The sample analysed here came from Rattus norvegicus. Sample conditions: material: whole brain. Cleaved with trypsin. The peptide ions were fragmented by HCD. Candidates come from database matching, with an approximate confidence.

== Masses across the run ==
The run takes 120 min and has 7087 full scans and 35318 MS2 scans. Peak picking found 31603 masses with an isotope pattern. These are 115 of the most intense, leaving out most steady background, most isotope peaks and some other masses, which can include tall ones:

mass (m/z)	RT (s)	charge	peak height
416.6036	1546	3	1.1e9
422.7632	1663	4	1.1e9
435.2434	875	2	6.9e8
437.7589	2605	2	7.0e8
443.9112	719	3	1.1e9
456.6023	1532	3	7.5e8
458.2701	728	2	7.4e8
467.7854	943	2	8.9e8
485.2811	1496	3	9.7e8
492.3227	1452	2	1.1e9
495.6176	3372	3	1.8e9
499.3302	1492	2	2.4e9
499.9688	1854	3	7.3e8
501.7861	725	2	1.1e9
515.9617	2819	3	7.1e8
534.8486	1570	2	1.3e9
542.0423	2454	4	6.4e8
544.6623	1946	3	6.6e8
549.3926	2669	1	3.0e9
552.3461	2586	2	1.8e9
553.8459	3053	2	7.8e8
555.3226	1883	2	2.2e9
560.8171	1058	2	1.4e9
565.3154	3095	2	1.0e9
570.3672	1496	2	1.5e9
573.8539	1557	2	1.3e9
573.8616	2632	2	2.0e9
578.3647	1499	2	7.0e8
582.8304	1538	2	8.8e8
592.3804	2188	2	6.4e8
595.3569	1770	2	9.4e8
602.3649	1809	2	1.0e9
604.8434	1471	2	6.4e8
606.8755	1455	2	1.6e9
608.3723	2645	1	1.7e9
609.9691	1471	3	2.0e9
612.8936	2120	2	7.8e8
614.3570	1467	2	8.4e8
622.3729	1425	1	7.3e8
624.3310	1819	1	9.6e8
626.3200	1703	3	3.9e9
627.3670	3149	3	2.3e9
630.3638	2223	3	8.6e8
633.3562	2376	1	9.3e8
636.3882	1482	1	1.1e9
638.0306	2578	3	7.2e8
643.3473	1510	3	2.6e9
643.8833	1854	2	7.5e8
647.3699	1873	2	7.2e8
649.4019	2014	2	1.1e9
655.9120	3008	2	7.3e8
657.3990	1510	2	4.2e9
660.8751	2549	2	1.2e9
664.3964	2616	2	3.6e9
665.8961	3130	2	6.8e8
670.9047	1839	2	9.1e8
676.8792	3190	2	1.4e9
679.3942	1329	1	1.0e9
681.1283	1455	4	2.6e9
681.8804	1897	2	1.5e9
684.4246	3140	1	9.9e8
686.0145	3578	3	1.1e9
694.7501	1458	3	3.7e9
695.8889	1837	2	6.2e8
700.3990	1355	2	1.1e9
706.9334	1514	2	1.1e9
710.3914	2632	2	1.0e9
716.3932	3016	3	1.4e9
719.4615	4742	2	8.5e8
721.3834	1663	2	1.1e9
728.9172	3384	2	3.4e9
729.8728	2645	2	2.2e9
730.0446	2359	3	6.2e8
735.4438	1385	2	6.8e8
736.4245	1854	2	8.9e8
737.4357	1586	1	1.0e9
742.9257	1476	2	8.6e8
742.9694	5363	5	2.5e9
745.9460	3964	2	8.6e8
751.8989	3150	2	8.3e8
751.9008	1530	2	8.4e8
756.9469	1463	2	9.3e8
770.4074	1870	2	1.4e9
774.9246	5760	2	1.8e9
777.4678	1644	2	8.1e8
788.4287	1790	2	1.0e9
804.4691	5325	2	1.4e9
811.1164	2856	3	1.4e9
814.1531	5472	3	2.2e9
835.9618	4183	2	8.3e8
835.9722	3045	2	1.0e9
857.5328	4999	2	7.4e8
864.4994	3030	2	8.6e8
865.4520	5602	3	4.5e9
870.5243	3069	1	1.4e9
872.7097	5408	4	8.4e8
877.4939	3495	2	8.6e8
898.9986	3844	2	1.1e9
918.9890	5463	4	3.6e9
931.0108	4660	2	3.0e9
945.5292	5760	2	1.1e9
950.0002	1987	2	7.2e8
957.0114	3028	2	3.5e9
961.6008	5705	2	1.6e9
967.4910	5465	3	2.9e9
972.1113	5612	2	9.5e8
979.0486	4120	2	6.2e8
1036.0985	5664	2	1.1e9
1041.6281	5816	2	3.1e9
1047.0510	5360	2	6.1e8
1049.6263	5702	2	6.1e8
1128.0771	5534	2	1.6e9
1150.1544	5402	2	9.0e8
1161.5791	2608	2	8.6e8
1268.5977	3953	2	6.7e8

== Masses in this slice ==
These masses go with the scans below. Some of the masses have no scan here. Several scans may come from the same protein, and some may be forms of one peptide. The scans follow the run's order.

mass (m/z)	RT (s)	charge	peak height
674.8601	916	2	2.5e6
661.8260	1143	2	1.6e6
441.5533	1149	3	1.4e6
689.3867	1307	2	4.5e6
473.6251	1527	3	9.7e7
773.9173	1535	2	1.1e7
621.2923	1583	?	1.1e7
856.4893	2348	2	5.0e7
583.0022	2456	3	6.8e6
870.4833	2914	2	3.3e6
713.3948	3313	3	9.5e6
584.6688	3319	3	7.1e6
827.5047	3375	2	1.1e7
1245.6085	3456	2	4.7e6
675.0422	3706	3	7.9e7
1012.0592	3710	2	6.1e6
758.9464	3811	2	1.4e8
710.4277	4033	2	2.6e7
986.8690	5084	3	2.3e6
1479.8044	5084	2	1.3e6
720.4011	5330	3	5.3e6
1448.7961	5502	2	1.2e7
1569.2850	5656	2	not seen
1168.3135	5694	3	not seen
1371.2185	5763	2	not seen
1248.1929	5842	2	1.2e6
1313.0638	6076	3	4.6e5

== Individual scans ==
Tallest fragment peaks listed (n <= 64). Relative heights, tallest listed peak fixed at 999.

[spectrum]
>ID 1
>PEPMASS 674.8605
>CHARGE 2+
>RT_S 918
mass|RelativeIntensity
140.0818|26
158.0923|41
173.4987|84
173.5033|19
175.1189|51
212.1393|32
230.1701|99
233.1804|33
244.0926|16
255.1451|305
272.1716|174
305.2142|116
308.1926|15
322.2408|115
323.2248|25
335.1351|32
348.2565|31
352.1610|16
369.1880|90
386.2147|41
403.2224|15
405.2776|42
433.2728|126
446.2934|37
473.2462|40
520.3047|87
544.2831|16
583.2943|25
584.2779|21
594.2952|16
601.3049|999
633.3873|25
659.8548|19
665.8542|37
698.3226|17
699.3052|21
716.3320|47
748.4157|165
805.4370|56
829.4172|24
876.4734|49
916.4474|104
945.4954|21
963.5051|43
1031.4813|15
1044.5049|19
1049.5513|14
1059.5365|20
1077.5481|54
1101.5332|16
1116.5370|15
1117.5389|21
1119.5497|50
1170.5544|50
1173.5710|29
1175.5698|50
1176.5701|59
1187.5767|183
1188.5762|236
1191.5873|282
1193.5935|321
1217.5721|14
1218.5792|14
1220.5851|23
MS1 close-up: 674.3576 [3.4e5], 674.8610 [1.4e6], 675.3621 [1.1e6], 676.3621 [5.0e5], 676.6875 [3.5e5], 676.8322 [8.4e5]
Annotation: y1 +R = 175.1189 | y2 +P = 272.1716 | y3 +N = 386.2147 | y4 +S = 473.2462 | y5 +A = 544.2831 | y6 +G = 601.3049 | y7 +D = 716.3320 | y8 +L = 829.4172 | y9 +S = 916.4474 | b1 +[+304.2071]-Q = 433.2728 | b2 +S = 520.3047 | b3 +L = 633.3873 | b4 +D = 748.4157 | b5 +G = 805.4370 | b6 +A = 876.4734 | b7 +S = 963.5051 | b8 +N = 1077.5481 | y1-NH3 = 158.0923 | y2-NH3 = 255.1451 | y3-NH3 = 369.1880 | y6-H2O = 583.2943 | y6-NH3 = 584.2779 | y7-H2O = 698.3226 | y7-NH3 = 699.3052 | b7-H2O = 945.4954 | b8-H2O = 1059.5365 | a1 = 405.2776 | a8 = 1049.5513 | precursor-H2O++ = 665.8542 | int(DGA) = 244.0926 | whole tag = 305.2142
Best candidate: [+304.2071]-QSLDGASNPR (99%)
Protein: A-kinase anchor protein 1, mitochondrial (Akap1, O88884)

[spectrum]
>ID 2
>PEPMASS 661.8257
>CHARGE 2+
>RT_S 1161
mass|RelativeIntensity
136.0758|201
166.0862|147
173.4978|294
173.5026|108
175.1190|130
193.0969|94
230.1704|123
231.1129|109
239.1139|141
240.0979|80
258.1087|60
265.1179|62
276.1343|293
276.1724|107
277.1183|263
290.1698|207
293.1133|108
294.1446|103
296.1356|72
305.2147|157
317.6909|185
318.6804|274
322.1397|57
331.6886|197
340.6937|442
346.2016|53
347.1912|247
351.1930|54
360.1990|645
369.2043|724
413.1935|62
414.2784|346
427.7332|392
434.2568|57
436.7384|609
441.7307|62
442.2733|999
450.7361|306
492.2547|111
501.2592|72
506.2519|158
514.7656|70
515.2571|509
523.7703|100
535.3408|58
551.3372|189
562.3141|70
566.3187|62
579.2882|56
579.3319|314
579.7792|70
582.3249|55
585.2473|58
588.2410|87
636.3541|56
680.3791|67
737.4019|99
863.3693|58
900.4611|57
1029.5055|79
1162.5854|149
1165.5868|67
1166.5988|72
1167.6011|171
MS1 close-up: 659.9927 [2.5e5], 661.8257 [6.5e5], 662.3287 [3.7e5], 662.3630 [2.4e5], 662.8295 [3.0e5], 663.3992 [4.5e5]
Annotation: y1 +F = 166.0862 | y2 +Q = 294.1446 | b1 +[+304.2071]-H = 442.2733 | b2 +H = 579.3319 | b3 +T = 680.3791 | b4 +G = 737.4019 | b4++ = 369.2043 | b5 +Y = 900.4611 | b5++ = 450.7361 | b6 +E = 1029.5055 | b6++ = 515.2571 | b7++ +Q = 579.2882 | y2-H2O = 276.1343 | y2-NH3 = 277.1183 | y7-H2O = 863.3693 | b4-H2O++ = 360.1990 | b5-H2O++ = 441.7307 | b6-H2O++ = 506.2519 | a1 = 414.2784 | a2 = 551.3372 | int(HT) = 239.1139 | int(EQ-H2O) = 240.0979 | int(EQ) = 258.1087 | int(YE-CO) = 265.1179 | int(YE) = 293.1133 | int(HTG) = 296.1356 | int(TGY) = 322.1397 | Imm-Y = 136.0758 | whole tag = 305.2147
Best candidate: [+304.2071]-HHTGYEQF (99%)
Protein: Lysosome-associated membrane glycoprotein 2 (Lamp2, P17046)

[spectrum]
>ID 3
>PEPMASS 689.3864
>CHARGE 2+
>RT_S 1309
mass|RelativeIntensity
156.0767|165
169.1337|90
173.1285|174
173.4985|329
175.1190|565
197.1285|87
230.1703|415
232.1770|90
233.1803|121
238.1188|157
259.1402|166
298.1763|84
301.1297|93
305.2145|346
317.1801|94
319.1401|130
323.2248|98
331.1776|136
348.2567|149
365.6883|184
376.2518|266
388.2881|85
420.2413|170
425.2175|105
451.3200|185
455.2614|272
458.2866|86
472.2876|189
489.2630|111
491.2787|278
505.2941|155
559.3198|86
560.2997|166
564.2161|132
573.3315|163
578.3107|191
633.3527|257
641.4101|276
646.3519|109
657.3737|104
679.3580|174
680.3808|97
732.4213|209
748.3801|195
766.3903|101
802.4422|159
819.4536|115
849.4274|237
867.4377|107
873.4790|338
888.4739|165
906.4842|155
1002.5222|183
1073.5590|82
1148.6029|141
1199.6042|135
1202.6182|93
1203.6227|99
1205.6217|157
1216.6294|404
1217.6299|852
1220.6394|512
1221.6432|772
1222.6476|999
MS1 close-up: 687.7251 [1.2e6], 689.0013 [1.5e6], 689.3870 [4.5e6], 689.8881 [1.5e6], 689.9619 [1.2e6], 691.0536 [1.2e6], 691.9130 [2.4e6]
Annotation: y1 +R = 175.1190 | y4 +PVT = 472.2876 | y5 +S = 559.3198 | y6 +S = 646.3519 | y8 +GV = 802.4422 | y9 +A = 873.4790 | y10 +E = 1002.5222 | b1 +[+304.2071]-A = 376.2518 | b2 +E = 505.2941 | b4 +AG = 633.3527 | b5 +V = 732.4213 | b6 +S = 819.4536 | b7 +S = 906.4842 | y2-NH3 = 259.1402 | y4-NH3 = 455.2614 | b7-H2O = 888.4739 | a1 = 348.2567 | precursor-H2O++ = 680.3808 | int(PVT) = 298.1763 | whole tag = 305.2145
Best candidate: [+304.2071]-AEAGVSSPVTR (99%)
Protein: Unconventional myosin-IXb (Myo9b, Q63358)

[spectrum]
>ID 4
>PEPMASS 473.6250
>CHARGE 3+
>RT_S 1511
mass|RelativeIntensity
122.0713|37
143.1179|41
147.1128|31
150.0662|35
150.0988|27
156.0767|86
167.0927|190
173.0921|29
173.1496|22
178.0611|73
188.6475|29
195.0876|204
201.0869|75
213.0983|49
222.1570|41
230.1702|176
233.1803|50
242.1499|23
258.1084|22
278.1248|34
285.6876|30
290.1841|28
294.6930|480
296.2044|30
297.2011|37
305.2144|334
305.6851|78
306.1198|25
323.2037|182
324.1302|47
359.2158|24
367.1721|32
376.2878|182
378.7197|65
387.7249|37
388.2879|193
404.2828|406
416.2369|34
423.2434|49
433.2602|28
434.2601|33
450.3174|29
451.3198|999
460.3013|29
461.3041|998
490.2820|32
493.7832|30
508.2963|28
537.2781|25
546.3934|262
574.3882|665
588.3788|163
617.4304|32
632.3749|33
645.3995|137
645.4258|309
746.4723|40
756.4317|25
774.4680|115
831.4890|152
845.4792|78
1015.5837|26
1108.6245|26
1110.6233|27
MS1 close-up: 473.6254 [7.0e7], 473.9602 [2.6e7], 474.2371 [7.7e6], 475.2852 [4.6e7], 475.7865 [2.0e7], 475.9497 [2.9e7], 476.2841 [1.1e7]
Annotation: y1 +K[+304.2071] = 451.3198 | y2 +H = 588.3788 | y2++ = 294.6930 | y3 +G = 645.3995 | y3++ = 323.2037 | y4++ +E = 387.7249 | y5 +A = 845.4792 | y5++ = 423.2434 | y7 +GI = 1015.5837 | y7++ = 508.2963 | b1 +[+304.2071]-V = 404.2828 | b2 +G = 461.3041 | b3 +I = 574.3882 | b4 +A = 645.4258 | b5 +E = 774.4680 | b6 +G = 831.4890 | y4-H2O = 756.4317 | y4-H2O++ = 378.7197 | a1 = 376.2878 | a3 = 546.3934 | a4 = 617.4304 | a5 = 746.4723 | int(GH-CO) = 167.0927 | int(AE-CO) = 173.0921 | int(GH) = 195.0876 | int(AE) = 201.0869 | int(GIA) = 242.1499 | int(AEG) = 258.1084 | int(EGH-H2O) = 306.1198 | int(EGH) = 324.1302 | whole tag = 305.2144
Best candidate: [+304.2071]-VGIAEGHK[+304.2071] (99%)
Protein: ATP-dependent 6-phosphofructokinase, platelet type (Pfkp, P47860)

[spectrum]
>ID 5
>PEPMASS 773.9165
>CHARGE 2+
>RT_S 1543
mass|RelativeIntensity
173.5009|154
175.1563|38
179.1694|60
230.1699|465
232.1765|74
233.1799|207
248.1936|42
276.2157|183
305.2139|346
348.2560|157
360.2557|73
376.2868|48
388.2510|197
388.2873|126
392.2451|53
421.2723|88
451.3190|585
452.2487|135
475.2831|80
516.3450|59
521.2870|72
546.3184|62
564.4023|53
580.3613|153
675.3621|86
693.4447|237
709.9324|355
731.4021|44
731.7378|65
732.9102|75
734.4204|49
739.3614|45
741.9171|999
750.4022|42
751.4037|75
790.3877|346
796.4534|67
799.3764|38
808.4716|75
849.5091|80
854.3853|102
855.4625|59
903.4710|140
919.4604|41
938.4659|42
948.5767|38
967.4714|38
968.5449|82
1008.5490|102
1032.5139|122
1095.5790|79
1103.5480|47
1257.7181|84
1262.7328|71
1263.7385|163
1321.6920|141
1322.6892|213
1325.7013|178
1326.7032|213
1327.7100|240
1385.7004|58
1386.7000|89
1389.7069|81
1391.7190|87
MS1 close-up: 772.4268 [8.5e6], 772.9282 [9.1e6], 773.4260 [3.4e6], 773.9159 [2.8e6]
Annotation: y1 +K[+304.2071] = 451.3190 | y2 +E = 580.3613 | y3 +I = 693.4447 | y4 +D = 808.4716 | y6 +AE = 1008.5490 | y7 +S = 1095.5790 | b1 +[+304.2071]-M[+15.9949] = 452.2487 | b4 +SAE = 739.3614 | b5 +D = 854.3853 | b6 +I = 967.4714 | b2-CH4SO = 475.2831 | b3-CH4SO = 546.3184 | b4-CH4SO = 675.3621 | b5-CH4SO = 790.3877 | b6-CH4SO = 903.4710 | b7-CH4SO = 1032.5139 | precursor-CH4SO++ = 741.9171 | whole tag = 305.2139
Best candidate: [+304.2071]-M[+15.9949]SAEDIEK[+304.2071] (99%)
Protein: Malignant T-cell-amplified sequence 1 (Mcts1, Q4G009)

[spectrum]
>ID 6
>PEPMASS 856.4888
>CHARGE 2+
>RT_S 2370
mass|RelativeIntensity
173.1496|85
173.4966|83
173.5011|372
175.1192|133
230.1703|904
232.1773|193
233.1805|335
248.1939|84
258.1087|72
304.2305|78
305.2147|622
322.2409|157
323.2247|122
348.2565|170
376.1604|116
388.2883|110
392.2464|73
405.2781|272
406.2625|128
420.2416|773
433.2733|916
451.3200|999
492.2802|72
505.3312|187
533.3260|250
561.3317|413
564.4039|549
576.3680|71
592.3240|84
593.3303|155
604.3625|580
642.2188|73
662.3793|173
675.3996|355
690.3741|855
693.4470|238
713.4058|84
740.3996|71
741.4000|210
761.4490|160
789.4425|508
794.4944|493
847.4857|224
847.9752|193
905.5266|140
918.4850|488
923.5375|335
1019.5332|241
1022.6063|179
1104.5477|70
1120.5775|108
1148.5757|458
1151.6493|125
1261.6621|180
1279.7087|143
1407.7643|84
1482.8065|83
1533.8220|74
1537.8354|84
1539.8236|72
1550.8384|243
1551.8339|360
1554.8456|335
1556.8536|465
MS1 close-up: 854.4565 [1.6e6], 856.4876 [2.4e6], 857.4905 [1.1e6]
Annotation: y1 +K[+304.2071] = 451.3200 | y2 +L = 564.4039 | y3 +E = 693.4470 | y4 +T = 794.4944 | y5 +E = 923.5375 | y6 +V = 1022.6063 | y7 +E = 1151.6493 | y8 +Q = 1279.7087 | b1 +[+304.2071]-Q = 433.2733 | b2 +Q = 561.3317 | b3 +E = 690.3741 | b4 +V = 789.4425 | b5 +E = 918.4850 | b6 +T = 1019.5332 | b7 +E = 1148.5757 | b8 +L = 1261.6621 | y5-H2O = 905.5266 | a1 = 405.2781 | a3 = 662.3793 | a4 = 761.4490 | a7 = 1120.5775 | precursor-H2O++ = 847.4857 | precursor-NH3++ = 847.9752 | int(QE) = 258.1087 | whole tag = 305.2147
Best candidate: [+304.2071]-QQEVETELK[+304.2071] (99%)
Protein: U1 small nuclear ribonucleoprotein 70 kDa (Snrnp70, F7FIU1)

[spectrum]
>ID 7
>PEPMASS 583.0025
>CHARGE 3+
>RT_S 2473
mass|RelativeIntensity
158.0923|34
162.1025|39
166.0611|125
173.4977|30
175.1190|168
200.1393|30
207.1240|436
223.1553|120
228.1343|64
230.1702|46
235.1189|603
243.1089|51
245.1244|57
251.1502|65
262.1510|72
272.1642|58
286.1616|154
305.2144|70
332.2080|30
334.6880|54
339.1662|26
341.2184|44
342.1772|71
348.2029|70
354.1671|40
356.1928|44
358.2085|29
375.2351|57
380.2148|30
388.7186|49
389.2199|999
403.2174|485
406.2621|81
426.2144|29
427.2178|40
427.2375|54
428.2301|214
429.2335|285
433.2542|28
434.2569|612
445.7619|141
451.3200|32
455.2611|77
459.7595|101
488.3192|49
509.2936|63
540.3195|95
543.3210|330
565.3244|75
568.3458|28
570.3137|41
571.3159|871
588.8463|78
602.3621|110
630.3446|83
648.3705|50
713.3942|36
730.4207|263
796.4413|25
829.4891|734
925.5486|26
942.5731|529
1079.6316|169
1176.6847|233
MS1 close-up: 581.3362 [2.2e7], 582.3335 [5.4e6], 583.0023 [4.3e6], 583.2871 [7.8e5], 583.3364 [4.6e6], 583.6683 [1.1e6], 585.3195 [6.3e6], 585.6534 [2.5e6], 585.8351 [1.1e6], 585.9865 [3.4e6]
Annotation: y1 +R = 175.1190 | y2 +S = 262.1510 | y3 +L = 375.2351 | y4 +L = 488.3192 | y5 +N = 602.3621 | y6 +Q = 730.4207 | y7 +V = 829.4891 | y8 +I = 942.5731 | y9 +H = 1079.6316 | y9++ = 540.3195 | y10 +P = 1176.6847 | y10++ = 588.8463 | b1 +[+304.2071]-E = 434.2569 | b2 +H = 571.3159 | b2++ = 286.1616 | b3++ +P = 334.6880 | b4++ +H = 403.2174 | b5++ +I = 459.7595 | b6++ +V = 509.2936 | b8++ +QN = 630.3446 | y1-NH3 = 158.0923 | y2-NH3 = 245.1244 | y3-NH3 = 358.2085 | y6-NH3 = 713.3942 | y8-NH3 = 925.5486 | y11-H2O++ = 648.3705 | a1 = 406.2621 | a2 = 543.3210 | int(VQ-CO) = 200.1393 | int(HP-CO) = 207.1240 | int(HI-CO) = 223.1553 | int(VQ) = 228.1343 | int(HP) = 235.1189 | int(QN) = 243.1089 | int(HI) = 251.1502 | int(IVQ) = 341.2184 | int(VQN) = 342.1772 | int(PHI) = 348.2029 | int(QNL) = 356.1928 | int(IVQN) = 455.2611 | whole tag = 305.2144
Best candidate: [+304.2071]-EHPHIVQNLLSR (99%)
Protein: Arylsulfatase B (Arsb, P50430)

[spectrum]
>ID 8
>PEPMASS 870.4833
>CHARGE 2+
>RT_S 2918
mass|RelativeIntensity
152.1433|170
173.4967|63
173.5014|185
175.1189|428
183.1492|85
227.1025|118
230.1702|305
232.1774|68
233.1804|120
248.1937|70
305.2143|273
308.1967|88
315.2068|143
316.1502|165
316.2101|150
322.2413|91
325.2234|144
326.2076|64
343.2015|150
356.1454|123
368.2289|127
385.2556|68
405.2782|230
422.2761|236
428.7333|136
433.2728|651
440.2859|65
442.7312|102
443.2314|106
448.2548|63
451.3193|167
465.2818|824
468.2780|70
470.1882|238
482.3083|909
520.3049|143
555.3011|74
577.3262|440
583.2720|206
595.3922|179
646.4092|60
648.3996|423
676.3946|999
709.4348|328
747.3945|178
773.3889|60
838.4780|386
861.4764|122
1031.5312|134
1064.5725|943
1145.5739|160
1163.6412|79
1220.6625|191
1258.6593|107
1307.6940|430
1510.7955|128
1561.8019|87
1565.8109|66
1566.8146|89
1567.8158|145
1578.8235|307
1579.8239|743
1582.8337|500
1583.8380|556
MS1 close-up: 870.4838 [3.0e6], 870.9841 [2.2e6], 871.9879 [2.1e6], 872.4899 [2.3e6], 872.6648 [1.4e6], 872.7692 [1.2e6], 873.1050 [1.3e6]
Annotation: y1 +R = 175.1189 | y3 +PI = 385.2556 | y4 +P = 482.3083 | y5 +L = 595.3922 | y6 +N = 709.4348 | y7 +E = 838.4780 | y9 +PE = 1064.5725 | y10 +V = 1163.6412 | y11 +G = 1220.6625 | y12 +S = 1307.6940 | b1 +[+304.2071]-Q = 433.2728 | b2 +S = 520.3049 | b3 +G = 577.3262 | b4 +V = 676.3946 | b7 +PEE = 1031.5312 | b8 +N = 1145.5739 | b9 +L = 1258.6593 | y3-NH3 = 368.2289 | y4-NH3 = 465.2818 | a1 = 405.2782 | a4 = 648.3996 | precursor-H2O++ = 861.4764 | int(PE) = 227.1025 | int(LPP) = 308.1967 | int(PEE) = 356.1454 | int(PEEN) = 470.1882 | int(PEENL) = 583.2720 | whole tag = 305.2143
Best candidate: [+304.2071]-QSGVPEENLPPIR (99%)
Protein: RNA polymerase II-associated protein 3 (Rpap3, Q68FQ7)

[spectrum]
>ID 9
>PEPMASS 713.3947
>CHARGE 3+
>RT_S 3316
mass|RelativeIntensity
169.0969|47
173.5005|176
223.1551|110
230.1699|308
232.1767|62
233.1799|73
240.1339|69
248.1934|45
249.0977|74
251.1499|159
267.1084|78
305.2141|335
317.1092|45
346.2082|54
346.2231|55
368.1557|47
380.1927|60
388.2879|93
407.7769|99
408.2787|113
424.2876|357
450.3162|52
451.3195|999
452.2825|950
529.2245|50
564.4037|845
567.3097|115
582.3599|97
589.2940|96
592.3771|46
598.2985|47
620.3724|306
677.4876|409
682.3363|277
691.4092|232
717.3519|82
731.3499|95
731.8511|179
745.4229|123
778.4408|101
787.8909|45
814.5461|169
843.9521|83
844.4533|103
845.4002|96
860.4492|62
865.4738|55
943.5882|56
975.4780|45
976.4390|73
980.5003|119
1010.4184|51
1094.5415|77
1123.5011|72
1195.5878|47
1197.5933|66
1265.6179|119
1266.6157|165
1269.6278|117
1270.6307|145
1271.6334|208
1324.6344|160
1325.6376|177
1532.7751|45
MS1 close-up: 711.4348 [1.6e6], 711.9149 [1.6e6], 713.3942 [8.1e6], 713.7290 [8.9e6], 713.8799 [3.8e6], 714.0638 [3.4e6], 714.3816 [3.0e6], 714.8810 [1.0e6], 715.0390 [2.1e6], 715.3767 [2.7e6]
Annotation: y1 +K[+304.2071] = 451.3195 | y2 +I = 564.4037 | y3 +L = 677.4876 | y4 +H = 814.5461 | y4++ = 407.7769 | y5 +E = 943.5882 | y13++ = 843.9521 | b1 +[+304.2071]-F = 452.2825 | b3 +PA = 620.3724 | b4 +A = 691.4092 | b5 +S = 778.4408 | b6 +S = 865.4738 | b7 +D = 980.5003 | b8 +N = 1094.5415 | b9 +T = 1195.5878 | b10 +E = 1324.6344 | b11++ +H = 731.3499 | b12++ +L = 787.8909 | a1 = 424.2876 | a3 = 592.3771 | int(PA) = 169.0969 | int(HL-CO) = 223.1551 | int(PAA) = 240.1339 | int(EH-H2O) = 249.0977 | int(HL) = 251.1499 | int(EH) = 267.1084 | int(SDN) = 317.1092 | int(TEH) = 368.1557 | int(EHL) = 380.1927 | int(PAASSD) = 529.2245 | whole tag = 305.2141 | y13++ M+1 = 844.4533 | b10 M+1 = 1325.6376
Best candidate: [+304.2071]-FPAASSDNTEHLIK[+304.2071] (99%)
Protein: Phosphatidylinositol 3-kinase regulatory subunit alpha (Pik3r1, A6I5C4)

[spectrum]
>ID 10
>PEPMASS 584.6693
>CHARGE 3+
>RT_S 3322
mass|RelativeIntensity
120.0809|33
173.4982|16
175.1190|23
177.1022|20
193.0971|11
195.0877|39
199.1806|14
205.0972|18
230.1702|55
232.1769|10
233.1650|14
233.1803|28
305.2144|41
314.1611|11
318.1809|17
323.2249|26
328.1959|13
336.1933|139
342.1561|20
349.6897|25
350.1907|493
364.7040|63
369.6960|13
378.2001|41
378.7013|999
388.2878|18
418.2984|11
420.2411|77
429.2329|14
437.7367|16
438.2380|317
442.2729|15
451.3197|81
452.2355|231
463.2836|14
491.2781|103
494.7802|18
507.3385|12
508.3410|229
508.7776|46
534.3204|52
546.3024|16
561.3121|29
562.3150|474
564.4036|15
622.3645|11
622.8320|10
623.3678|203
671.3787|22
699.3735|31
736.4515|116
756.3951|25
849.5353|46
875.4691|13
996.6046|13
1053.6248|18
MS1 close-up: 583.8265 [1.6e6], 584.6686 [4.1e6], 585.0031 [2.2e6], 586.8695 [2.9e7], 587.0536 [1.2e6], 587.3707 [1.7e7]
Annotation: y1 +K[+304.2071] = 451.3197 | y2 +G = 508.3410 | y3 +D = 623.3678 | y4 +L = 736.4515 | y5 +L = 849.5353 | y6 +F = 996.6046 | y7 +G = 1053.6248 | b1 +[+304.2071]-D = 420.2411 | b2 +A = 491.2781 | b3 +A = 562.3150 | b4 +H = 699.3735 | b4++ = 350.1907 | b5 +G = 756.3951 | b5++ = 378.7013 | b6++ +F = 452.2355 | b7++ +L = 508.7776 | b9++ +LD = 622.8320 | y9-H2O++ = 622.3645 | b5-H2O++ = 369.6960 | a2 = 463.2836 | a3 = 534.3204 | a4 = 671.3787 | int(GF-CO) = 177.1022 | int(HG) = 195.0877 | int(GF) = 205.0972 | int(GFL) = 318.1809 | int(HGF) = 342.1561 | Imm-F = 120.0809 | whole tag = 305.2144
Best candidate: [+304.2071]-DAAHGFLLDGK[+304.2071] (99%)
Protein: Serine/threonine-protein kinase 11-interacting protein (Stk11ip, A0A8I6AVQ2)

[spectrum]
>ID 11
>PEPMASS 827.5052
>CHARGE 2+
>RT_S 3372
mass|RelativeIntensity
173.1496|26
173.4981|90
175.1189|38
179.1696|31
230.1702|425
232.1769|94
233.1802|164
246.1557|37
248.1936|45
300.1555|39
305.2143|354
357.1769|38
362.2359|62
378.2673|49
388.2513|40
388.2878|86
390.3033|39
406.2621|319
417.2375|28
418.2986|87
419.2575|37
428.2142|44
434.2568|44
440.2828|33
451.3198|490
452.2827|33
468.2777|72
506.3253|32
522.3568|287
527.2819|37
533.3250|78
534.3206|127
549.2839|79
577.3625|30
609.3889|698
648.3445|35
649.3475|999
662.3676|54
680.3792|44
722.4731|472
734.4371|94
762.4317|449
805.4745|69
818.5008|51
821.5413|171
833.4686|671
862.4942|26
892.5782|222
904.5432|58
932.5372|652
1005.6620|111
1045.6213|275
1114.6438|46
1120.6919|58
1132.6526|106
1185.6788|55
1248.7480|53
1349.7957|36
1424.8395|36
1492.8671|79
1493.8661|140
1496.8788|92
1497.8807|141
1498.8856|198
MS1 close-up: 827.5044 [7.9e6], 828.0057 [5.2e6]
Annotation: y1 +K[+304.2071] = 451.3198 | y2 +A = 522.3568 | y3 +S = 609.3889 | y4 +I = 722.4731 | y5 +V = 821.5413 | y6 +A = 892.5782 | y7 +I = 1005.6620 | y8 +D = 1120.6919 | y9 +Q = 1248.7480 | b1 +[+304.2071]-T = 406.2621 | b2 +Q = 534.3206 | b3 +D = 649.3475 | b4 +I = 762.4317 | b5 +A = 833.4686 | b6 +V = 932.5372 | b7 +I = 1045.6213 | b8 +S = 1132.6526 | b8-H2O = 1114.6438 | b9-H2O = 1185.6788 | a1 = 378.2673 | a2 = 506.3253 | a4 = 734.4371 | a5 = 805.4745 | a6 = 904.5432 | precursor-H2O++ = 818.5008 | int(DIA) = 300.1555 | int(QDI) = 357.1769 | int(QDIA) = 428.2142 | whole tag = 305.2143
Best candidate: [+304.2071]-TQDIAVISAK[+304.2071] (99%)
Protein: Conserved oligomeric Golgi complex subunit 7 (Cog7, Q3T1G7)

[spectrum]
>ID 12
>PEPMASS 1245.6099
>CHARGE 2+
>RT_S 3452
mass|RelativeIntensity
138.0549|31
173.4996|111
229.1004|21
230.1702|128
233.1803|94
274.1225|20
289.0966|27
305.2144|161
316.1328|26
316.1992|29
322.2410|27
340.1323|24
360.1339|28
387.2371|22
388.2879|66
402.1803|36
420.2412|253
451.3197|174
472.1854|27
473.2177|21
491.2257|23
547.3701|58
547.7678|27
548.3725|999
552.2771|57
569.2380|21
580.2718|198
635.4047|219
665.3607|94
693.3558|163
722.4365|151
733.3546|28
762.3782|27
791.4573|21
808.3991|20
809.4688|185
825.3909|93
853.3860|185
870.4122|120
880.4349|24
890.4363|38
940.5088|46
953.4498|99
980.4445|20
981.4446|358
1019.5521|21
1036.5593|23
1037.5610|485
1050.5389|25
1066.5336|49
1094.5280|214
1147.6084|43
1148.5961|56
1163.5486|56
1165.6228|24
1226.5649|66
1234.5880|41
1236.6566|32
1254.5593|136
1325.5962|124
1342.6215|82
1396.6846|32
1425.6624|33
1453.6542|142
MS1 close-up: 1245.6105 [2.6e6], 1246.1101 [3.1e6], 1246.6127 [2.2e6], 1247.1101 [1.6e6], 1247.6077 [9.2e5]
Annotation: y1 +K[+304.2071] = 451.3197 | y2 +P = 548.3725 | y3 +S = 635.4047 | y4 +S = 722.4365 | y5 +S = 809.4688 | y6 +M = 940.5088 | y7 +P = 1037.5610 | y8 +Q = 1165.6228 | y9 +A = 1236.6566 | y10 +C[+57.0215] = 1396.6846 | b1 +[+304.2071]-D = 420.2412 | b2 +C[+57.0215] = 580.2718 | b3 +L = 693.3558 | b4 +C[+57.0215] = 853.3860 | b5 +Q = 981.4446 | b6 +L = 1094.5280 | b7 +C[+57.0215] = 1254.5593 | b8 +A = 1325.5962 | b9 +Q = 1453.6542 | y5-H2O = 791.4573 | y7-H2O = 1019.5521 | y8-H2O = 1147.6084 | y8-NH3 = 1148.5961 | y13-H2O++ = 890.4363 | a2 = 552.2771 | a3 = 665.3607 | a4 = 825.3909 | a5 = 953.4498 | a6 = 1066.5336 | a7 = 1226.5649 | a9 = 1425.6624 | int(PM) = 229.1004 | int(C[+57.0215]L) = 274.1225 | int(C[+57.0215]Q) = 289.0966 | int(PMS) = 316.1328 | int(C[+57.0215]AQ) = 360.1339 | int(LC[+57.0215]Q) = 402.1803 | int(QLC[+57.0215]A) = 473.2177 | whole tag = 305.2144
Best candidate: [+304.2071]-DC[+57.0215]LC[+57.0215]QLC[+57.0215]AQPMSSSPK[+304.2071] (99%)
Protein: Actin-binding LIM protein 1 (Ablim1, A0A8I5Y6A1)

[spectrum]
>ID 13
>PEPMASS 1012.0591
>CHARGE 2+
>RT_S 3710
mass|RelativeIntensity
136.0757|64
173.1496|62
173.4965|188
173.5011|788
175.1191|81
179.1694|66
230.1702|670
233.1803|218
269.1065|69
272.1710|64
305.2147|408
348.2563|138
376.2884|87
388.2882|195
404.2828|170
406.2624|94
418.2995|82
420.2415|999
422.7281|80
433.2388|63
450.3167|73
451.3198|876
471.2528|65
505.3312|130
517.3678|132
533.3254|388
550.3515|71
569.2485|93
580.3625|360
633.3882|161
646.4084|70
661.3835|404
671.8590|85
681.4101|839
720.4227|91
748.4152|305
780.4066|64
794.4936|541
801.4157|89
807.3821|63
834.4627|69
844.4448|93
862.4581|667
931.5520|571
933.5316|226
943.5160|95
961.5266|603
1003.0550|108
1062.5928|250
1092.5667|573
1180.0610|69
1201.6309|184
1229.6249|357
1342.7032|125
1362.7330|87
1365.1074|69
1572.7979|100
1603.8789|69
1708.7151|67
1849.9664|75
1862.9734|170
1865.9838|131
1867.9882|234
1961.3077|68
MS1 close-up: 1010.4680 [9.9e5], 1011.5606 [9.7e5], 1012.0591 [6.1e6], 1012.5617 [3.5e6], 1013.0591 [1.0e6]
Annotation: y1 +K[+304.2071] = 451.3198 | y2 +E = 580.3625 | y3 +T = 681.4101 | y4 +L = 794.4936 | y5 +H = 931.5520 | y6 +M = 1062.5928 | y9 +SNV = 1362.7330 | y11 +LQ = 1603.8789 | b1 +[+304.2071]-D = 420.2415 | b2 +L = 533.3254 | b3 +Q = 661.3835 | b4 +S = 748.4152 | b5 +N = 862.4581 | b6 +V = 961.5266 | b7 +M = 1092.5667 | b8 +H = 1229.6249 | b9 +L = 1342.7032 | b9++ = 671.8590 | b11 +TE = 1572.7979 | b5-H2O = 844.4448 | b6-H2O = 943.5160 | a2 = 505.3312 | a3 = 633.3882 | a4 = 720.4227 | a5 = 834.4627 | a6 = 933.5316 | a8 = 1201.6309 | precursor-H2O++ = 1003.0550 | int(MH) = 269.1065 | whole tag = 305.2147
Best candidate: [+304.2071]-DLQSNVMHLTEK[+304.2071] (99%)
Protein: ATP-dependent 6-phosphofructokinase, platelet type (Pfkp, P47860)

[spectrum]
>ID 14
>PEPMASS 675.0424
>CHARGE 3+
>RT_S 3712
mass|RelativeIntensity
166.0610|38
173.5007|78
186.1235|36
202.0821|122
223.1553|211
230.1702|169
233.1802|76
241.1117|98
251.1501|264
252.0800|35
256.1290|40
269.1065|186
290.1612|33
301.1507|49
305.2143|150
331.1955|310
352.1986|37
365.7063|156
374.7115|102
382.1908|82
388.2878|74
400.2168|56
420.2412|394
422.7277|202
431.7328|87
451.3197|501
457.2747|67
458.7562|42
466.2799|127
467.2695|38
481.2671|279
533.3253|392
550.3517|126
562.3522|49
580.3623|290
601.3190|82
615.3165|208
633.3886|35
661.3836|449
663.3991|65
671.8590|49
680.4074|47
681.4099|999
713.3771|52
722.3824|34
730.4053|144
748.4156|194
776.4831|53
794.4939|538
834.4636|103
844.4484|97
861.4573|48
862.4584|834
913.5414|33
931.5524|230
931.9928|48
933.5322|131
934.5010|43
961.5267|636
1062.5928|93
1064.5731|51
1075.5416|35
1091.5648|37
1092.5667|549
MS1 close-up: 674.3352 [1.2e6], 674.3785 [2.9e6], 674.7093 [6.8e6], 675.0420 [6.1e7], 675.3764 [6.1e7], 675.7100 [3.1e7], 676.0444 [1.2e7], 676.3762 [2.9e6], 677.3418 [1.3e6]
The same neutral mass as scan 13, at another charge and at about the same time. Shared peaks include that scan's b7, b9++, y1, y2, y3, y4, y5 and y6.
Annotation: y1 +K[+304.2071] = 451.3197 | y2 +E = 580.3623 | y3 +T = 681.4099 | y4 +L = 794.4939 | y5 +H = 931.5524 | y5++ = 466.2799 | y6 +M = 1062.5928 | b1 +[+304.2071]-D = 420.2412 | b2 +L = 533.3253 | b3 +Q = 661.3836 | b4 +S = 748.4156 | b5 +N = 862.4584 | b6 +V = 961.5267 | b7 +M = 1092.5667 | b8++ +H = 615.3165 | b9++ +L = 671.8590 | b10++ +T = 722.3824 | y2-H2O = 562.3522 | y3-H2O = 663.3991 | y4-H2O = 776.4831 | y5-H2O = 913.5414 | y5-H2O++ = 457.2747 | b4-H2O = 730.4053 | b5-H2O = 844.4484 | b7-NH3 = 1075.5416 | b10-H2O++ = 713.3771 | a3 = 633.3886 | a5 = 834.4636 | a6 = 933.5322 | a7 = 1064.5731 | int(SN) = 202.0821 | int(HL-CO) = 223.1553 | int(MH-CO) = 241.1117 | int(HL) = 251.1501 | int(MH) = 269.1065 | int(SNV) = 301.1507 | int(HLT) = 352.1986 | int(MHL) = 382.1908 | whole tag = 305.2143
Best candidate: [+304.2071]-DLQSNVMHLTEK[+304.2071] (99%)
Protein: ATP-dependent 6-phosphofructokinase, platelet type (Pfkp, P47860)

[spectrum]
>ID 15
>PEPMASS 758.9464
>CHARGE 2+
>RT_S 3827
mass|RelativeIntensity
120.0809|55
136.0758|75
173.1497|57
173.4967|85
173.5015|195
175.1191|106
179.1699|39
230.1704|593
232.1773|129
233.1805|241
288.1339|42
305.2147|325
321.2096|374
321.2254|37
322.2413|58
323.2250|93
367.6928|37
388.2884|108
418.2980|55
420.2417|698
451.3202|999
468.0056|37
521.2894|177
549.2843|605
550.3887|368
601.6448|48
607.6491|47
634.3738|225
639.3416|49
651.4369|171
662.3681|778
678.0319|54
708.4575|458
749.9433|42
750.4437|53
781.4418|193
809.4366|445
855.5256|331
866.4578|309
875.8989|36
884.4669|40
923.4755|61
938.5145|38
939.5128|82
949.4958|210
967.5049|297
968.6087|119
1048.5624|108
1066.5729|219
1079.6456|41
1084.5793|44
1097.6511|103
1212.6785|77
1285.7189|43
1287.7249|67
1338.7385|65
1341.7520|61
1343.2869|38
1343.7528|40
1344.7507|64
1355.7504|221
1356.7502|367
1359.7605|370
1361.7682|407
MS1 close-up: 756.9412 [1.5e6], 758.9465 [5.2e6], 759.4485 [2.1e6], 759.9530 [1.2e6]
Annotation: y1 +K[+304.2071] = 451.3202 | y2 +V = 550.3887 | y3 +T = 651.4369 | y4 +G = 708.4575 | y5 +F = 855.5256 | y6 +L = 968.6087 | y7 +E = 1097.6511 | b1 +[+304.2071]-D = 420.2417 | b2 +E = 549.2843 | b3 +L = 662.3681 | b4 +F = 809.4366 | b5 +G = 866.4578 | b6 +T = 967.5049 | b7 +V = 1066.5729 | y7-H2O = 1079.6456 | b6-H2O = 949.4958 | b7-H2O = 1048.5624 | a2 = 521.2894 | a3 = 634.3738 | a4 = 781.4418 | a6 = 939.5128 | precursor-H2O++ = 749.9433 | Imm-F = 120.0809 | whole tag = 305.2147 | precursor-H2O++ M+1 = 750.4437
Best candidate: [+304.2071]-DELFGTVK[+304.2071] (99%)
Protein: a variant or close relative of Twinfilin-1 (Twf1, Q5RJR2)

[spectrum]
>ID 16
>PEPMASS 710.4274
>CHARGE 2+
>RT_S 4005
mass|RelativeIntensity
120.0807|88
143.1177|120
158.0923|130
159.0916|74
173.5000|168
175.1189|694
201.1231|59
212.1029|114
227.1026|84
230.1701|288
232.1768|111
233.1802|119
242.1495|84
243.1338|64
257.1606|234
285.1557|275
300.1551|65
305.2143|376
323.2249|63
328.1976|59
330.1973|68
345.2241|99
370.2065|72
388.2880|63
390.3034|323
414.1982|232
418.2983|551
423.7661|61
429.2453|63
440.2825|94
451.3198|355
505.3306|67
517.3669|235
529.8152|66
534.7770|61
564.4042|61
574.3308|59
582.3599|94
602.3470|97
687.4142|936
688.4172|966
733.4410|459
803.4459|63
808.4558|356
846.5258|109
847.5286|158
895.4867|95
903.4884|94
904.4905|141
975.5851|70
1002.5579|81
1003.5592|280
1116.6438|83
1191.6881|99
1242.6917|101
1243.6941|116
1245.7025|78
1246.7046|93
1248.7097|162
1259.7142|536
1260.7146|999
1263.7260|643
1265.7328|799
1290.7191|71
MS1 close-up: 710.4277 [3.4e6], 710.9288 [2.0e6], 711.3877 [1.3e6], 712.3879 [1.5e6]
Annotation: y1 +R = 175.1189 | y3 +AV = 345.2241 | y5 +QT = 574.3308 | y6 +I = 687.4142 | y8 +TD = 903.4884 | y9 +V = 1002.5579 | b1 +[+304.2071]-L = 418.2983 | b2 +V = 517.3669 | b4 +TD = 733.4410 | b5 +I = 846.5258 | y1-NH3 = 158.0923 | y2-NH3 = 257.1606 | y3-NH3 = 328.1976 | y4-NH3 = 429.2453 | a1 = 390.3034 | whole tag = 305.2143
Best candidate: [+304.2071]-LVTDIQTAVR (99%)
Protein: Prosaposin (Psap, P10960)

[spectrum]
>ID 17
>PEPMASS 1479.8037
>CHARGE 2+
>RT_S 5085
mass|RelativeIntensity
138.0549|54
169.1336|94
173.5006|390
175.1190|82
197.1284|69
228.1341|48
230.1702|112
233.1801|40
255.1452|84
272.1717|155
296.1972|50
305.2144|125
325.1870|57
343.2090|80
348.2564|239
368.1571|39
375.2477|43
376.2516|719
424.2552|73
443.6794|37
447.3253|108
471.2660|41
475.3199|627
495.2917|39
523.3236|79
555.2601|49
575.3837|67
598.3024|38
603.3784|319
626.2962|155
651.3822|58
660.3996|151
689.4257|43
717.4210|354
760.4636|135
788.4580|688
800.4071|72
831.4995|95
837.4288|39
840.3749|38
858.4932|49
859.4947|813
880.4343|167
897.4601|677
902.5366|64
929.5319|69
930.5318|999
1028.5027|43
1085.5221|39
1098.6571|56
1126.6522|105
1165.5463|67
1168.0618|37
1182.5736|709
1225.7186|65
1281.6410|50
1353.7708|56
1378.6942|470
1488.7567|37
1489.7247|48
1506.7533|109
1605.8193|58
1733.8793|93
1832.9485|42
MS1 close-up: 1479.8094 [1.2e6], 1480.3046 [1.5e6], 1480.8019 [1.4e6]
Annotation: y1 +R = 175.1190 | y2 +P = 272.1717 | y3 +A = 343.2090 | y4 +Q = 471.2660 | y7 +PMT = 800.4071 | y8 +P = 897.4601 | y9 +M = 1028.5027 | y10 +G = 1085.5221 | y11 +P = 1182.5736 | y12 +V = 1281.6410 | y13 +P = 1378.6942 | y14 +Q = 1506.7533 | y15 +V = 1605.8193 | y17 +GA = 1733.8793 | y18 +V = 1832.9485 | b1 +[+304.2071]-A = 376.2516 | b2 +V = 475.3199 | b3 +Q = 603.3784 | b4 +G = 660.3996 | b5 +G = 717.4210 | b6 +A = 788.4580 | b7 +A = 859.4947 | b8 +A = 930.5318 | b10 +PV = 1126.6522 | b11 +V = 1225.7186 | b13 +GA = 1353.7708 | y2-NH3 = 255.1452 | y8-NH3 = 880.4343 | y11-NH3 = 1165.5463 | y14-H2O = 1488.7567 | y14-NH3 = 1489.7247 | a1 = 348.2564 | a2 = 447.3253 | a3 = 575.3837 | a5 = 689.4257 | a6 = 760.4636 | a7 = 831.4995 | a8 = 902.5366 | a10 = 1098.6571 | int(PV-CO) = 169.1336 | int(PV) = 197.1284 | int(VQ) = 228.1341 | int(PVV) = 296.1972 | int(VQP) = 325.1870 | int(VQPV) = 424.2552 | int(PVVGAV) = 523.3236 | int(PPMTQ) = 555.2601 | int(PPMTQA) = 626.2962 | whole tag = 305.2144
Best candidate: [+304.2071]-AVQGGAAAPVVGAVQPVPGMPPMTQAPR (99%)
Protein: U1 small nuclear ribonucleoprotein A (Snrpa, A0A9K3Y6T2)

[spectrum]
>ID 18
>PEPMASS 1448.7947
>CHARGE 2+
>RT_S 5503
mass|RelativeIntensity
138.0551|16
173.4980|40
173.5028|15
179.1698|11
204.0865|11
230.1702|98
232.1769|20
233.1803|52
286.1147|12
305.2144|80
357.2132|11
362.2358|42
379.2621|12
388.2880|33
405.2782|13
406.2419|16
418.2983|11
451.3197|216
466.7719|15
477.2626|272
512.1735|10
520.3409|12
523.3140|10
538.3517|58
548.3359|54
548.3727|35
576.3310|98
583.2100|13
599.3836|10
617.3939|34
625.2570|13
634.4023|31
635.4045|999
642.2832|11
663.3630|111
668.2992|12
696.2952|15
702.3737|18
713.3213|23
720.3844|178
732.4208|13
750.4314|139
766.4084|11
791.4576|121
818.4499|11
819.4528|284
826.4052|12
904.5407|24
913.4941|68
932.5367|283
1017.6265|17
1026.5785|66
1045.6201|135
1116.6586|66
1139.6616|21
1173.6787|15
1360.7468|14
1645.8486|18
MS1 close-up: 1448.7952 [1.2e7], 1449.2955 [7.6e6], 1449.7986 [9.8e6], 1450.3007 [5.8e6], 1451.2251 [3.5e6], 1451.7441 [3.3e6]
Annotation: y1 +K[+304.2071] = 451.3197 | y2 +S = 538.3517 | y3 +P = 635.4045 | y4 +D = 750.4314 | y5 +Y = 913.4941 | y6 +L = 1026.5785 | y7 +I = 1139.6616 | b1 +[+304.2071]-G = 362.2358 | b2 +D = 477.2626 | b3 +V = 576.3310 | b4 +S = 663.3630 | b5 +G = 720.3844 | b6 +V = 819.4528 | b7 +L = 932.5367 | b8 +I = 1045.6201 | b9 +A = 1116.6586 | b10 +G = 1173.6787 | y2-H2O = 520.3409 | y3-H2O = 617.3939 | y4-H2O = 732.4208 | b5-H2O = 702.3737 | a3 = 548.3359 | a6 = 791.4576 | a7 = 904.5407 | a8 = 1017.6265 | int(NGN) = 286.1147 | int(SGVL) = 357.2132 | whole tag = 305.2144
Best candidate: [+304.2071]-GDVSGVLIAGGENGNIILYDPSK[+304.2071] (99%)
Protein: Protein transport protein Sec31A (Sec31a, Q9Z2Q1)

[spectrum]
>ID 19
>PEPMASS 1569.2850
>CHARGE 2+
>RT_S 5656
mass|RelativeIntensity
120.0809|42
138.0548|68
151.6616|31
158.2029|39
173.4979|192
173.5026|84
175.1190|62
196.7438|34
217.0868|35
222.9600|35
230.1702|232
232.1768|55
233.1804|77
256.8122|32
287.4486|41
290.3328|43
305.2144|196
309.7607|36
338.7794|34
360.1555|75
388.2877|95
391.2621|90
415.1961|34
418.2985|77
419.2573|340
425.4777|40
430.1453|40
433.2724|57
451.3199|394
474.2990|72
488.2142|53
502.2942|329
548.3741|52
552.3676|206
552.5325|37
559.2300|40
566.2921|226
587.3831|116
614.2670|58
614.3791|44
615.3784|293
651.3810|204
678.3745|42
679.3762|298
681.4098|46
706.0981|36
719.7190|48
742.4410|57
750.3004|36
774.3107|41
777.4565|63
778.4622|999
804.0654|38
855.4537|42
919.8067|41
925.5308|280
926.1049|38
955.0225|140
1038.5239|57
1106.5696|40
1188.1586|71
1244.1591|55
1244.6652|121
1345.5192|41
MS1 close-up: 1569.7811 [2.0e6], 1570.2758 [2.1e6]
Annotation: y1 +K[+304.2071] = 451.3199 | y2 +T = 552.3676 | y3 +E = 681.4098 | y4 +P = 778.4622 | y5 +F = 925.5308 | b1 +[+304.2071]-N = 419.2573 | b2 +M[+15.9949] = 566.2921 | b3 +I = 679.3762 | b6 +PFD = 1038.5239 | b2-CH4SO = 502.2942 | b3-CH4SO = 615.3784 | a1 = 391.2621 | a3 = 651.3810 | int(PFD) = 360.1555 | int(PFDQ) = 488.2142 | Imm-F = 120.0809 | whole tag = 305.2144
Best candidate: [+304.2071]-NM[+15.9949]IPFDQM[+15.9949]TIDDLNEVFPETK[+304.2071] (90%)
Protein: ATP synthase peripheral stalk subunit d, mitochondrial (Atp5pd, P31399)

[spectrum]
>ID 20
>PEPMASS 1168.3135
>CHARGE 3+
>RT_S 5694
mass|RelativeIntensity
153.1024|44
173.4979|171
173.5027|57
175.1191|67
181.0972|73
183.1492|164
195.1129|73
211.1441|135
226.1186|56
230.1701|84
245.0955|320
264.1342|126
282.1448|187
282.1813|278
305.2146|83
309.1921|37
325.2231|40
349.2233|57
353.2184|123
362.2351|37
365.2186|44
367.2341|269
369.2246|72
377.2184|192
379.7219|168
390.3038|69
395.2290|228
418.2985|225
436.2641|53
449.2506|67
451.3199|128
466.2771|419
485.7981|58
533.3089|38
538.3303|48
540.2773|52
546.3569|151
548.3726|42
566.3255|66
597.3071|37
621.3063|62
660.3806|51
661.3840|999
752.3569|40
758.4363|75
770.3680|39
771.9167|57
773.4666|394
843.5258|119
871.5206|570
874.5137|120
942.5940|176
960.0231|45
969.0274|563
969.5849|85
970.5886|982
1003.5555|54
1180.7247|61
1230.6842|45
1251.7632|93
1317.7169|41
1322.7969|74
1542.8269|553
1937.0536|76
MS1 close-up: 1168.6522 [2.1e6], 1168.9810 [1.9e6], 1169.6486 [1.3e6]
Annotation: y1 +R = 175.1191 | y3 +PP = 369.2246 | y4 +P = 466.2771 | y7 +PPL = 773.4666 | y8 +T = 874.5137 | y9 +E = 1003.5555 | y11 +NL = 1230.6842 | y12 +S = 1317.7169 | y14 +PQ = 1542.8269 | y14++ = 771.9167 | y18 = 1937.0536 | y18++ = 969.0274 | b1 +[+304.2071]-L = 418.2985 | b2 +Q = 546.3569 | b3 +D = 661.3840 | b4 +P = 758.4363 | b5 +L = 871.5206 | b6 +V = 970.5886 | b8 +PI = 1180.7247 | b9 +A = 1251.7632 | b10 +A = 1322.7969 | y4-NH3 = 449.2506 | y18-H2O++ = 960.0231 | a1 = 390.3038 | a5 = 843.5258 | a6 = 942.5940 | int(PL-CO) = 183.1492 | int(PP) = 195.1129 | int(PL) = 211.1441 | int(PQ) = 226.1186 | int(PM[+15.9949]) = 245.0955 | int(PPS-H2O) = 264.1342 | int(PPS) = 282.1448 | int(PIA) = 282.1813 | int(PIAA) = 353.2184 | int(PPSI) = 395.2290 | int(PQSNL) = 540.2773 | int(PIAAPM[+15.9949]) = 597.3071 | whole tag = 305.2146
Best candidate: [+304.2071]-LQDPLVPIAAPM[+15.9949]PPSIPQSNLETPPLPPPR (99%)
Protein: Synaptojanin-1 (Synj1, Q62910)

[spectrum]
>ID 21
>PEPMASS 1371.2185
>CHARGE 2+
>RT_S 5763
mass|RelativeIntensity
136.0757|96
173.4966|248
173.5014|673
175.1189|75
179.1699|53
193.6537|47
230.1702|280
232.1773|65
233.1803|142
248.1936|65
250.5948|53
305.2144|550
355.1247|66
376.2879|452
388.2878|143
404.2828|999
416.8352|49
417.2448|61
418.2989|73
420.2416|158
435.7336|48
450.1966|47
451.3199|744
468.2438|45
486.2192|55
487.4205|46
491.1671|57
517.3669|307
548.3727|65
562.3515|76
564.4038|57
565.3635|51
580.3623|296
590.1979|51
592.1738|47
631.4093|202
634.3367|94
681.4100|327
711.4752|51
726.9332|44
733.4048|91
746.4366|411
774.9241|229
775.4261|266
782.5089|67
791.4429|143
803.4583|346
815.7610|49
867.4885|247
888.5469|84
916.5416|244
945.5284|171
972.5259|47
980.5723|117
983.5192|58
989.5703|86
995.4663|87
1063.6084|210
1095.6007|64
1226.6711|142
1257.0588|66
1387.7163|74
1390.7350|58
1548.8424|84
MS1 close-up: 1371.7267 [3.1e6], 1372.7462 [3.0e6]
Annotation: y1 +K[+304.2071] = 451.3199 | y2 +E = 580.3623 | y3 +T = 681.4100 | y4 +W = 867.4885 | y5 +L = 980.5723 | y6 +D = 1095.6007 | b1 +[+304.2071]-V = 404.2828 | b2 +I = 517.3669 | b3 +N = 631.4093 | b4 +D = 746.4366 | b5 +G = 803.4583 | b6 +L = 916.5416 | b7 +F = 1063.6084 | b8 +Y = 1226.6711 | y2-H2O = 562.3515 | a1 = 376.2879 | a6 = 888.5469 | int(EQDL) = 486.2192 | Imm-Y = 136.0757 | whole tag = 305.2144
Best candidate: [+304.2071]-VINDGLFYYEQDLWTEK[+304.2071] (99%)
Protein: La ribonucleoprotein 1, translational regulator (Larp1, A0A8I6GJC3)

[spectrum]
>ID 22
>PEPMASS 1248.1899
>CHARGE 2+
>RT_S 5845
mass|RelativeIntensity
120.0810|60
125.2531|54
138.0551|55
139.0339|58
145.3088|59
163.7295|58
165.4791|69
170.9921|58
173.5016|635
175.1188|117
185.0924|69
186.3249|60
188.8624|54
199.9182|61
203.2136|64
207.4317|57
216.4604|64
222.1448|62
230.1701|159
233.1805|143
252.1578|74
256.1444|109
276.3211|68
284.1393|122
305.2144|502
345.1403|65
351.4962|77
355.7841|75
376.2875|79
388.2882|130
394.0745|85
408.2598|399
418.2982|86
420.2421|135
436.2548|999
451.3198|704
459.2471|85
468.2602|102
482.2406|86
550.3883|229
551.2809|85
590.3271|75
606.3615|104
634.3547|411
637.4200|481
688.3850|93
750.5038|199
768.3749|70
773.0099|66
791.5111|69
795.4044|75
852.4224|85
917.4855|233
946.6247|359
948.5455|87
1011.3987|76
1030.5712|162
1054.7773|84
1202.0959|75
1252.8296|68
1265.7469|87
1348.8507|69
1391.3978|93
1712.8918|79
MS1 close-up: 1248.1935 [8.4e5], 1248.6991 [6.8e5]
Annotation: y1 +K[+304.2071] = 451.3198 | y2 +V = 550.3883 | y3 +S = 637.4200 | y4 +I = 750.5038 | y6 +PV = 946.6247 | y9 +MTS = 1265.7469 | b1 +[+304.2071]-M = 436.2548 | b3 +PT = 634.3547 | b5 +PW = 917.4855 | b6 +L = 1030.5712 | a1 = 408.2598 | a3 = 606.3615 | int(SP) = 185.0924 | int(PW-CO) = 256.1444 | int(PW) = 284.1393 | int(PWLA) = 468.2602 | int(PTPW) = 482.2406 | whole tag = 305.2144
Best candidate: [+304.2071]-MPTPWLAEMTSPVISVK[+304.2071] (90%)
Protein: Coxsackievirus and adenovirus receptor homolog (Cxadr, Q9R066)

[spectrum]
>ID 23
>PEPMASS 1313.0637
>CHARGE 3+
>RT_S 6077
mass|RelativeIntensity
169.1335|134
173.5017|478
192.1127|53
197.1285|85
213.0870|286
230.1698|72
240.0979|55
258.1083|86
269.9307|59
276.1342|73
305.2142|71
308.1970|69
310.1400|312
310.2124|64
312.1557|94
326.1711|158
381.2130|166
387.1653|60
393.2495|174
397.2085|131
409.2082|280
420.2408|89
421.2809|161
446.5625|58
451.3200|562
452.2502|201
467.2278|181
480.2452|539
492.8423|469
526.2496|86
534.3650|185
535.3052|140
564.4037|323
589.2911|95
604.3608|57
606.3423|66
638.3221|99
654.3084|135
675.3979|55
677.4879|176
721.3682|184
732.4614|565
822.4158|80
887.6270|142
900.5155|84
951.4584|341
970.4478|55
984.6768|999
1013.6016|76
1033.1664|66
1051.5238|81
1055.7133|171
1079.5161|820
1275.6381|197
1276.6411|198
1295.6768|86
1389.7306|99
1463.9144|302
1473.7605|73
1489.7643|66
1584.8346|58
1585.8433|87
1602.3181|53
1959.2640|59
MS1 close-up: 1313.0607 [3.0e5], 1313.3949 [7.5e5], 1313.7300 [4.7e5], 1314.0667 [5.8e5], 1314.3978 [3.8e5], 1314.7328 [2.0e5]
Annotation: y1 +K[+304.2071] = 451.3200 | y2 +I = 564.4037 | y3 +L = 677.4879 | y5 +PL = 887.6270 | y6 +P = 984.6768 | y6++ = 492.8423 | y7 +A = 1055.7133 | y11 = 1463.9144 | y11++ = 732.4614 | b2 +[+304.2071]-TE = 535.3052 | b3 +A = 606.3423 | b4 +D = 721.3682 | b5 +T = 822.4158 | b6 +E = 951.4584 | b7 +Q = 1079.5161 | b9 +PV = 1275.6381 | b11 +LT = 1489.7643 | b12-H2O = 1584.8346 | a7 = 1051.5238 | int(PV-CO) = 169.1335 | int(PV) = 197.1285 | int(PD) = 213.0870 | int(EQ-H2O) = 240.0979 | int(EQ) = 258.1083 | int(QF) = 276.1342 | int(PPL) = 308.1970 | int(PPD) = 310.1400 | int(PVL) = 310.2124 | int(PDV) = 312.1557 | int(LPD) = 326.1711 | int(PDLA) = 397.2085 | int(PPDV) = 409.2082 | int(PPLL) = 421.2809 | int(PPDVA) = 480.2452 | int(PDLAE) = 526.2496 | int(PPLLI) = 534.3650 | int(PDLAEQ) = 654.3084 | whole tag = 305.2142 | b9 M+1 = 1276.6411 | b12-H2O M+1 = 1585.8433
Best candidate: [+304.2071]-TEADTEQPVLTLPDLAEQFAPPDVAPPLLIK[+304.2071] (99%)
Protein: Phosphatidylinositol 3-kinase regulatory subunit alpha (Pik3r1, A6I5C4)

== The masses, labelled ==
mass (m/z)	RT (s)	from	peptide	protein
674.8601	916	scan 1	[+304.2071]-QSLDGASNPR	Akap1
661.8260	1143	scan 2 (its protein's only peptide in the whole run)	[+304.2071]-HHTGYEQF	Lamp2 (rests on one peptide)
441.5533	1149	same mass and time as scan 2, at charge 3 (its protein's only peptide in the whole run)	[+304.2071]-HHTGYEQF	Lamp2 (rests on one peptide)
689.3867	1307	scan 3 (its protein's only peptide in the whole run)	[+304.2071]-AEAGVSSPVTR	Myo9b (rests on one peptide)
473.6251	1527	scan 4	[+304.2071]-VGIAEGHK[+304.2071]	Pfkp
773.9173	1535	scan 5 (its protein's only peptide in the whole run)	[+304.2071]-M[+15.9949]SAEDIEK[+304.2071]	Mcts1 (rests on one peptide)
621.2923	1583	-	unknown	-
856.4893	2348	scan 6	[+304.2071]-QQEVETELK[+304.2071]	Snrnp70
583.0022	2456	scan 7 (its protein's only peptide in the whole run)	[+304.2071]-EHPHIVQNLLSR	Arsb (rests on one peptide)
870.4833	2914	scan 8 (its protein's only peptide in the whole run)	[+304.2071]-QSGVPEENLPPIR	Rpap3 (rests on one peptide)
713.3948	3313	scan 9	[+304.2071]-FPAASSDNTEHLIK[+304.2071]	Pik3r1
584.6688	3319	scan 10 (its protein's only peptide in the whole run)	[+304.2071]-DAAHGFLLDGK[+304.2071]	Stk11ip (rests on one peptide)
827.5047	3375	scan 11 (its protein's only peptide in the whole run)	[+304.2071]-TQDIAVISAK[+304.2071]	Cog7 (rests on one peptide)
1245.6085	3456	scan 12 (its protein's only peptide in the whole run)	[+304.2071]-DC[+57.0215]LC[+57.0215]QLC[+57.0215]AQPMSSSPK[+304.2071]	Ablim1 (rests on one peptide)
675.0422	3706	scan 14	[+304.2071]-DLQSNVMHLTEK[+304.2071]	Pfkp
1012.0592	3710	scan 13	[+304.2071]-DLQSNVMHLTEK[+304.2071]	Pfkp
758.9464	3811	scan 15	[+304.2071]-DELFGTVK[+304.2071]	a variant or close relative of Twf1
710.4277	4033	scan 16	[+304.2071]-LVTDIQTAVR	Psap
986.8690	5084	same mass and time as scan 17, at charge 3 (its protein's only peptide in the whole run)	[+304.2071]-AVQGGAAAPVVGAVQPVPGMPPMTQAPR	Snrpa (rests on one peptide)
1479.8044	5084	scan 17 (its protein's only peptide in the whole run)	[+304.2071]-AVQGGAAAPVVGAVQPVPGMPPMTQAPR	Snrpa (rests on one peptide)
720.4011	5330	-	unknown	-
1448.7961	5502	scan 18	[+304.2071]-GDVSGVLIAGGENGNIILYDPSK[+304.2071]	Sec31a
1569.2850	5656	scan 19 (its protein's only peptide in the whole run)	[+304.2071]-NM[+15.9949]IPFDQM[+15.9949]TIDDLNEVFPETK[+304.2071]	Atp5pd (rests on one peptide)
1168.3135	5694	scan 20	[+304.2071]-LQDPLVPIAAPM[+15.9949]PPSIPQSNLETPPLPPPR	Synj1
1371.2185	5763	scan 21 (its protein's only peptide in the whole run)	[+304.2071]-VINDGLFYYEQDLWTEK[+304.2071]	Larp1 (rests on one peptide)
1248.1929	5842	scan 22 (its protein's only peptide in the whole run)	[+304.2071]-MPTPWLAEMTSPVISVK[+304.2071]	Cxadr (rests on one peptide)
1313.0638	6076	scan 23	[+304.2071]-TEADTEQPVLTLPDLAEQFAPPDVAPPLLIK[+304.2071]	Pik3r1

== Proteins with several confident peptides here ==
- Scans 4, 13 and 14: 2 peptides of ATP-dependent 6-phosphofructokinase, platelet type (Pfkp, P47860). These scans cover residues 435-442 and 614-625 of its 788 residues.
- Scans 9 and 23: 2 peptides of Phosphatidylinositol 3-kinase regulatory subunit alpha (Pik3r1, A6I5C4). These scans cover residues 104-134 and 275-288 of its 724 residues.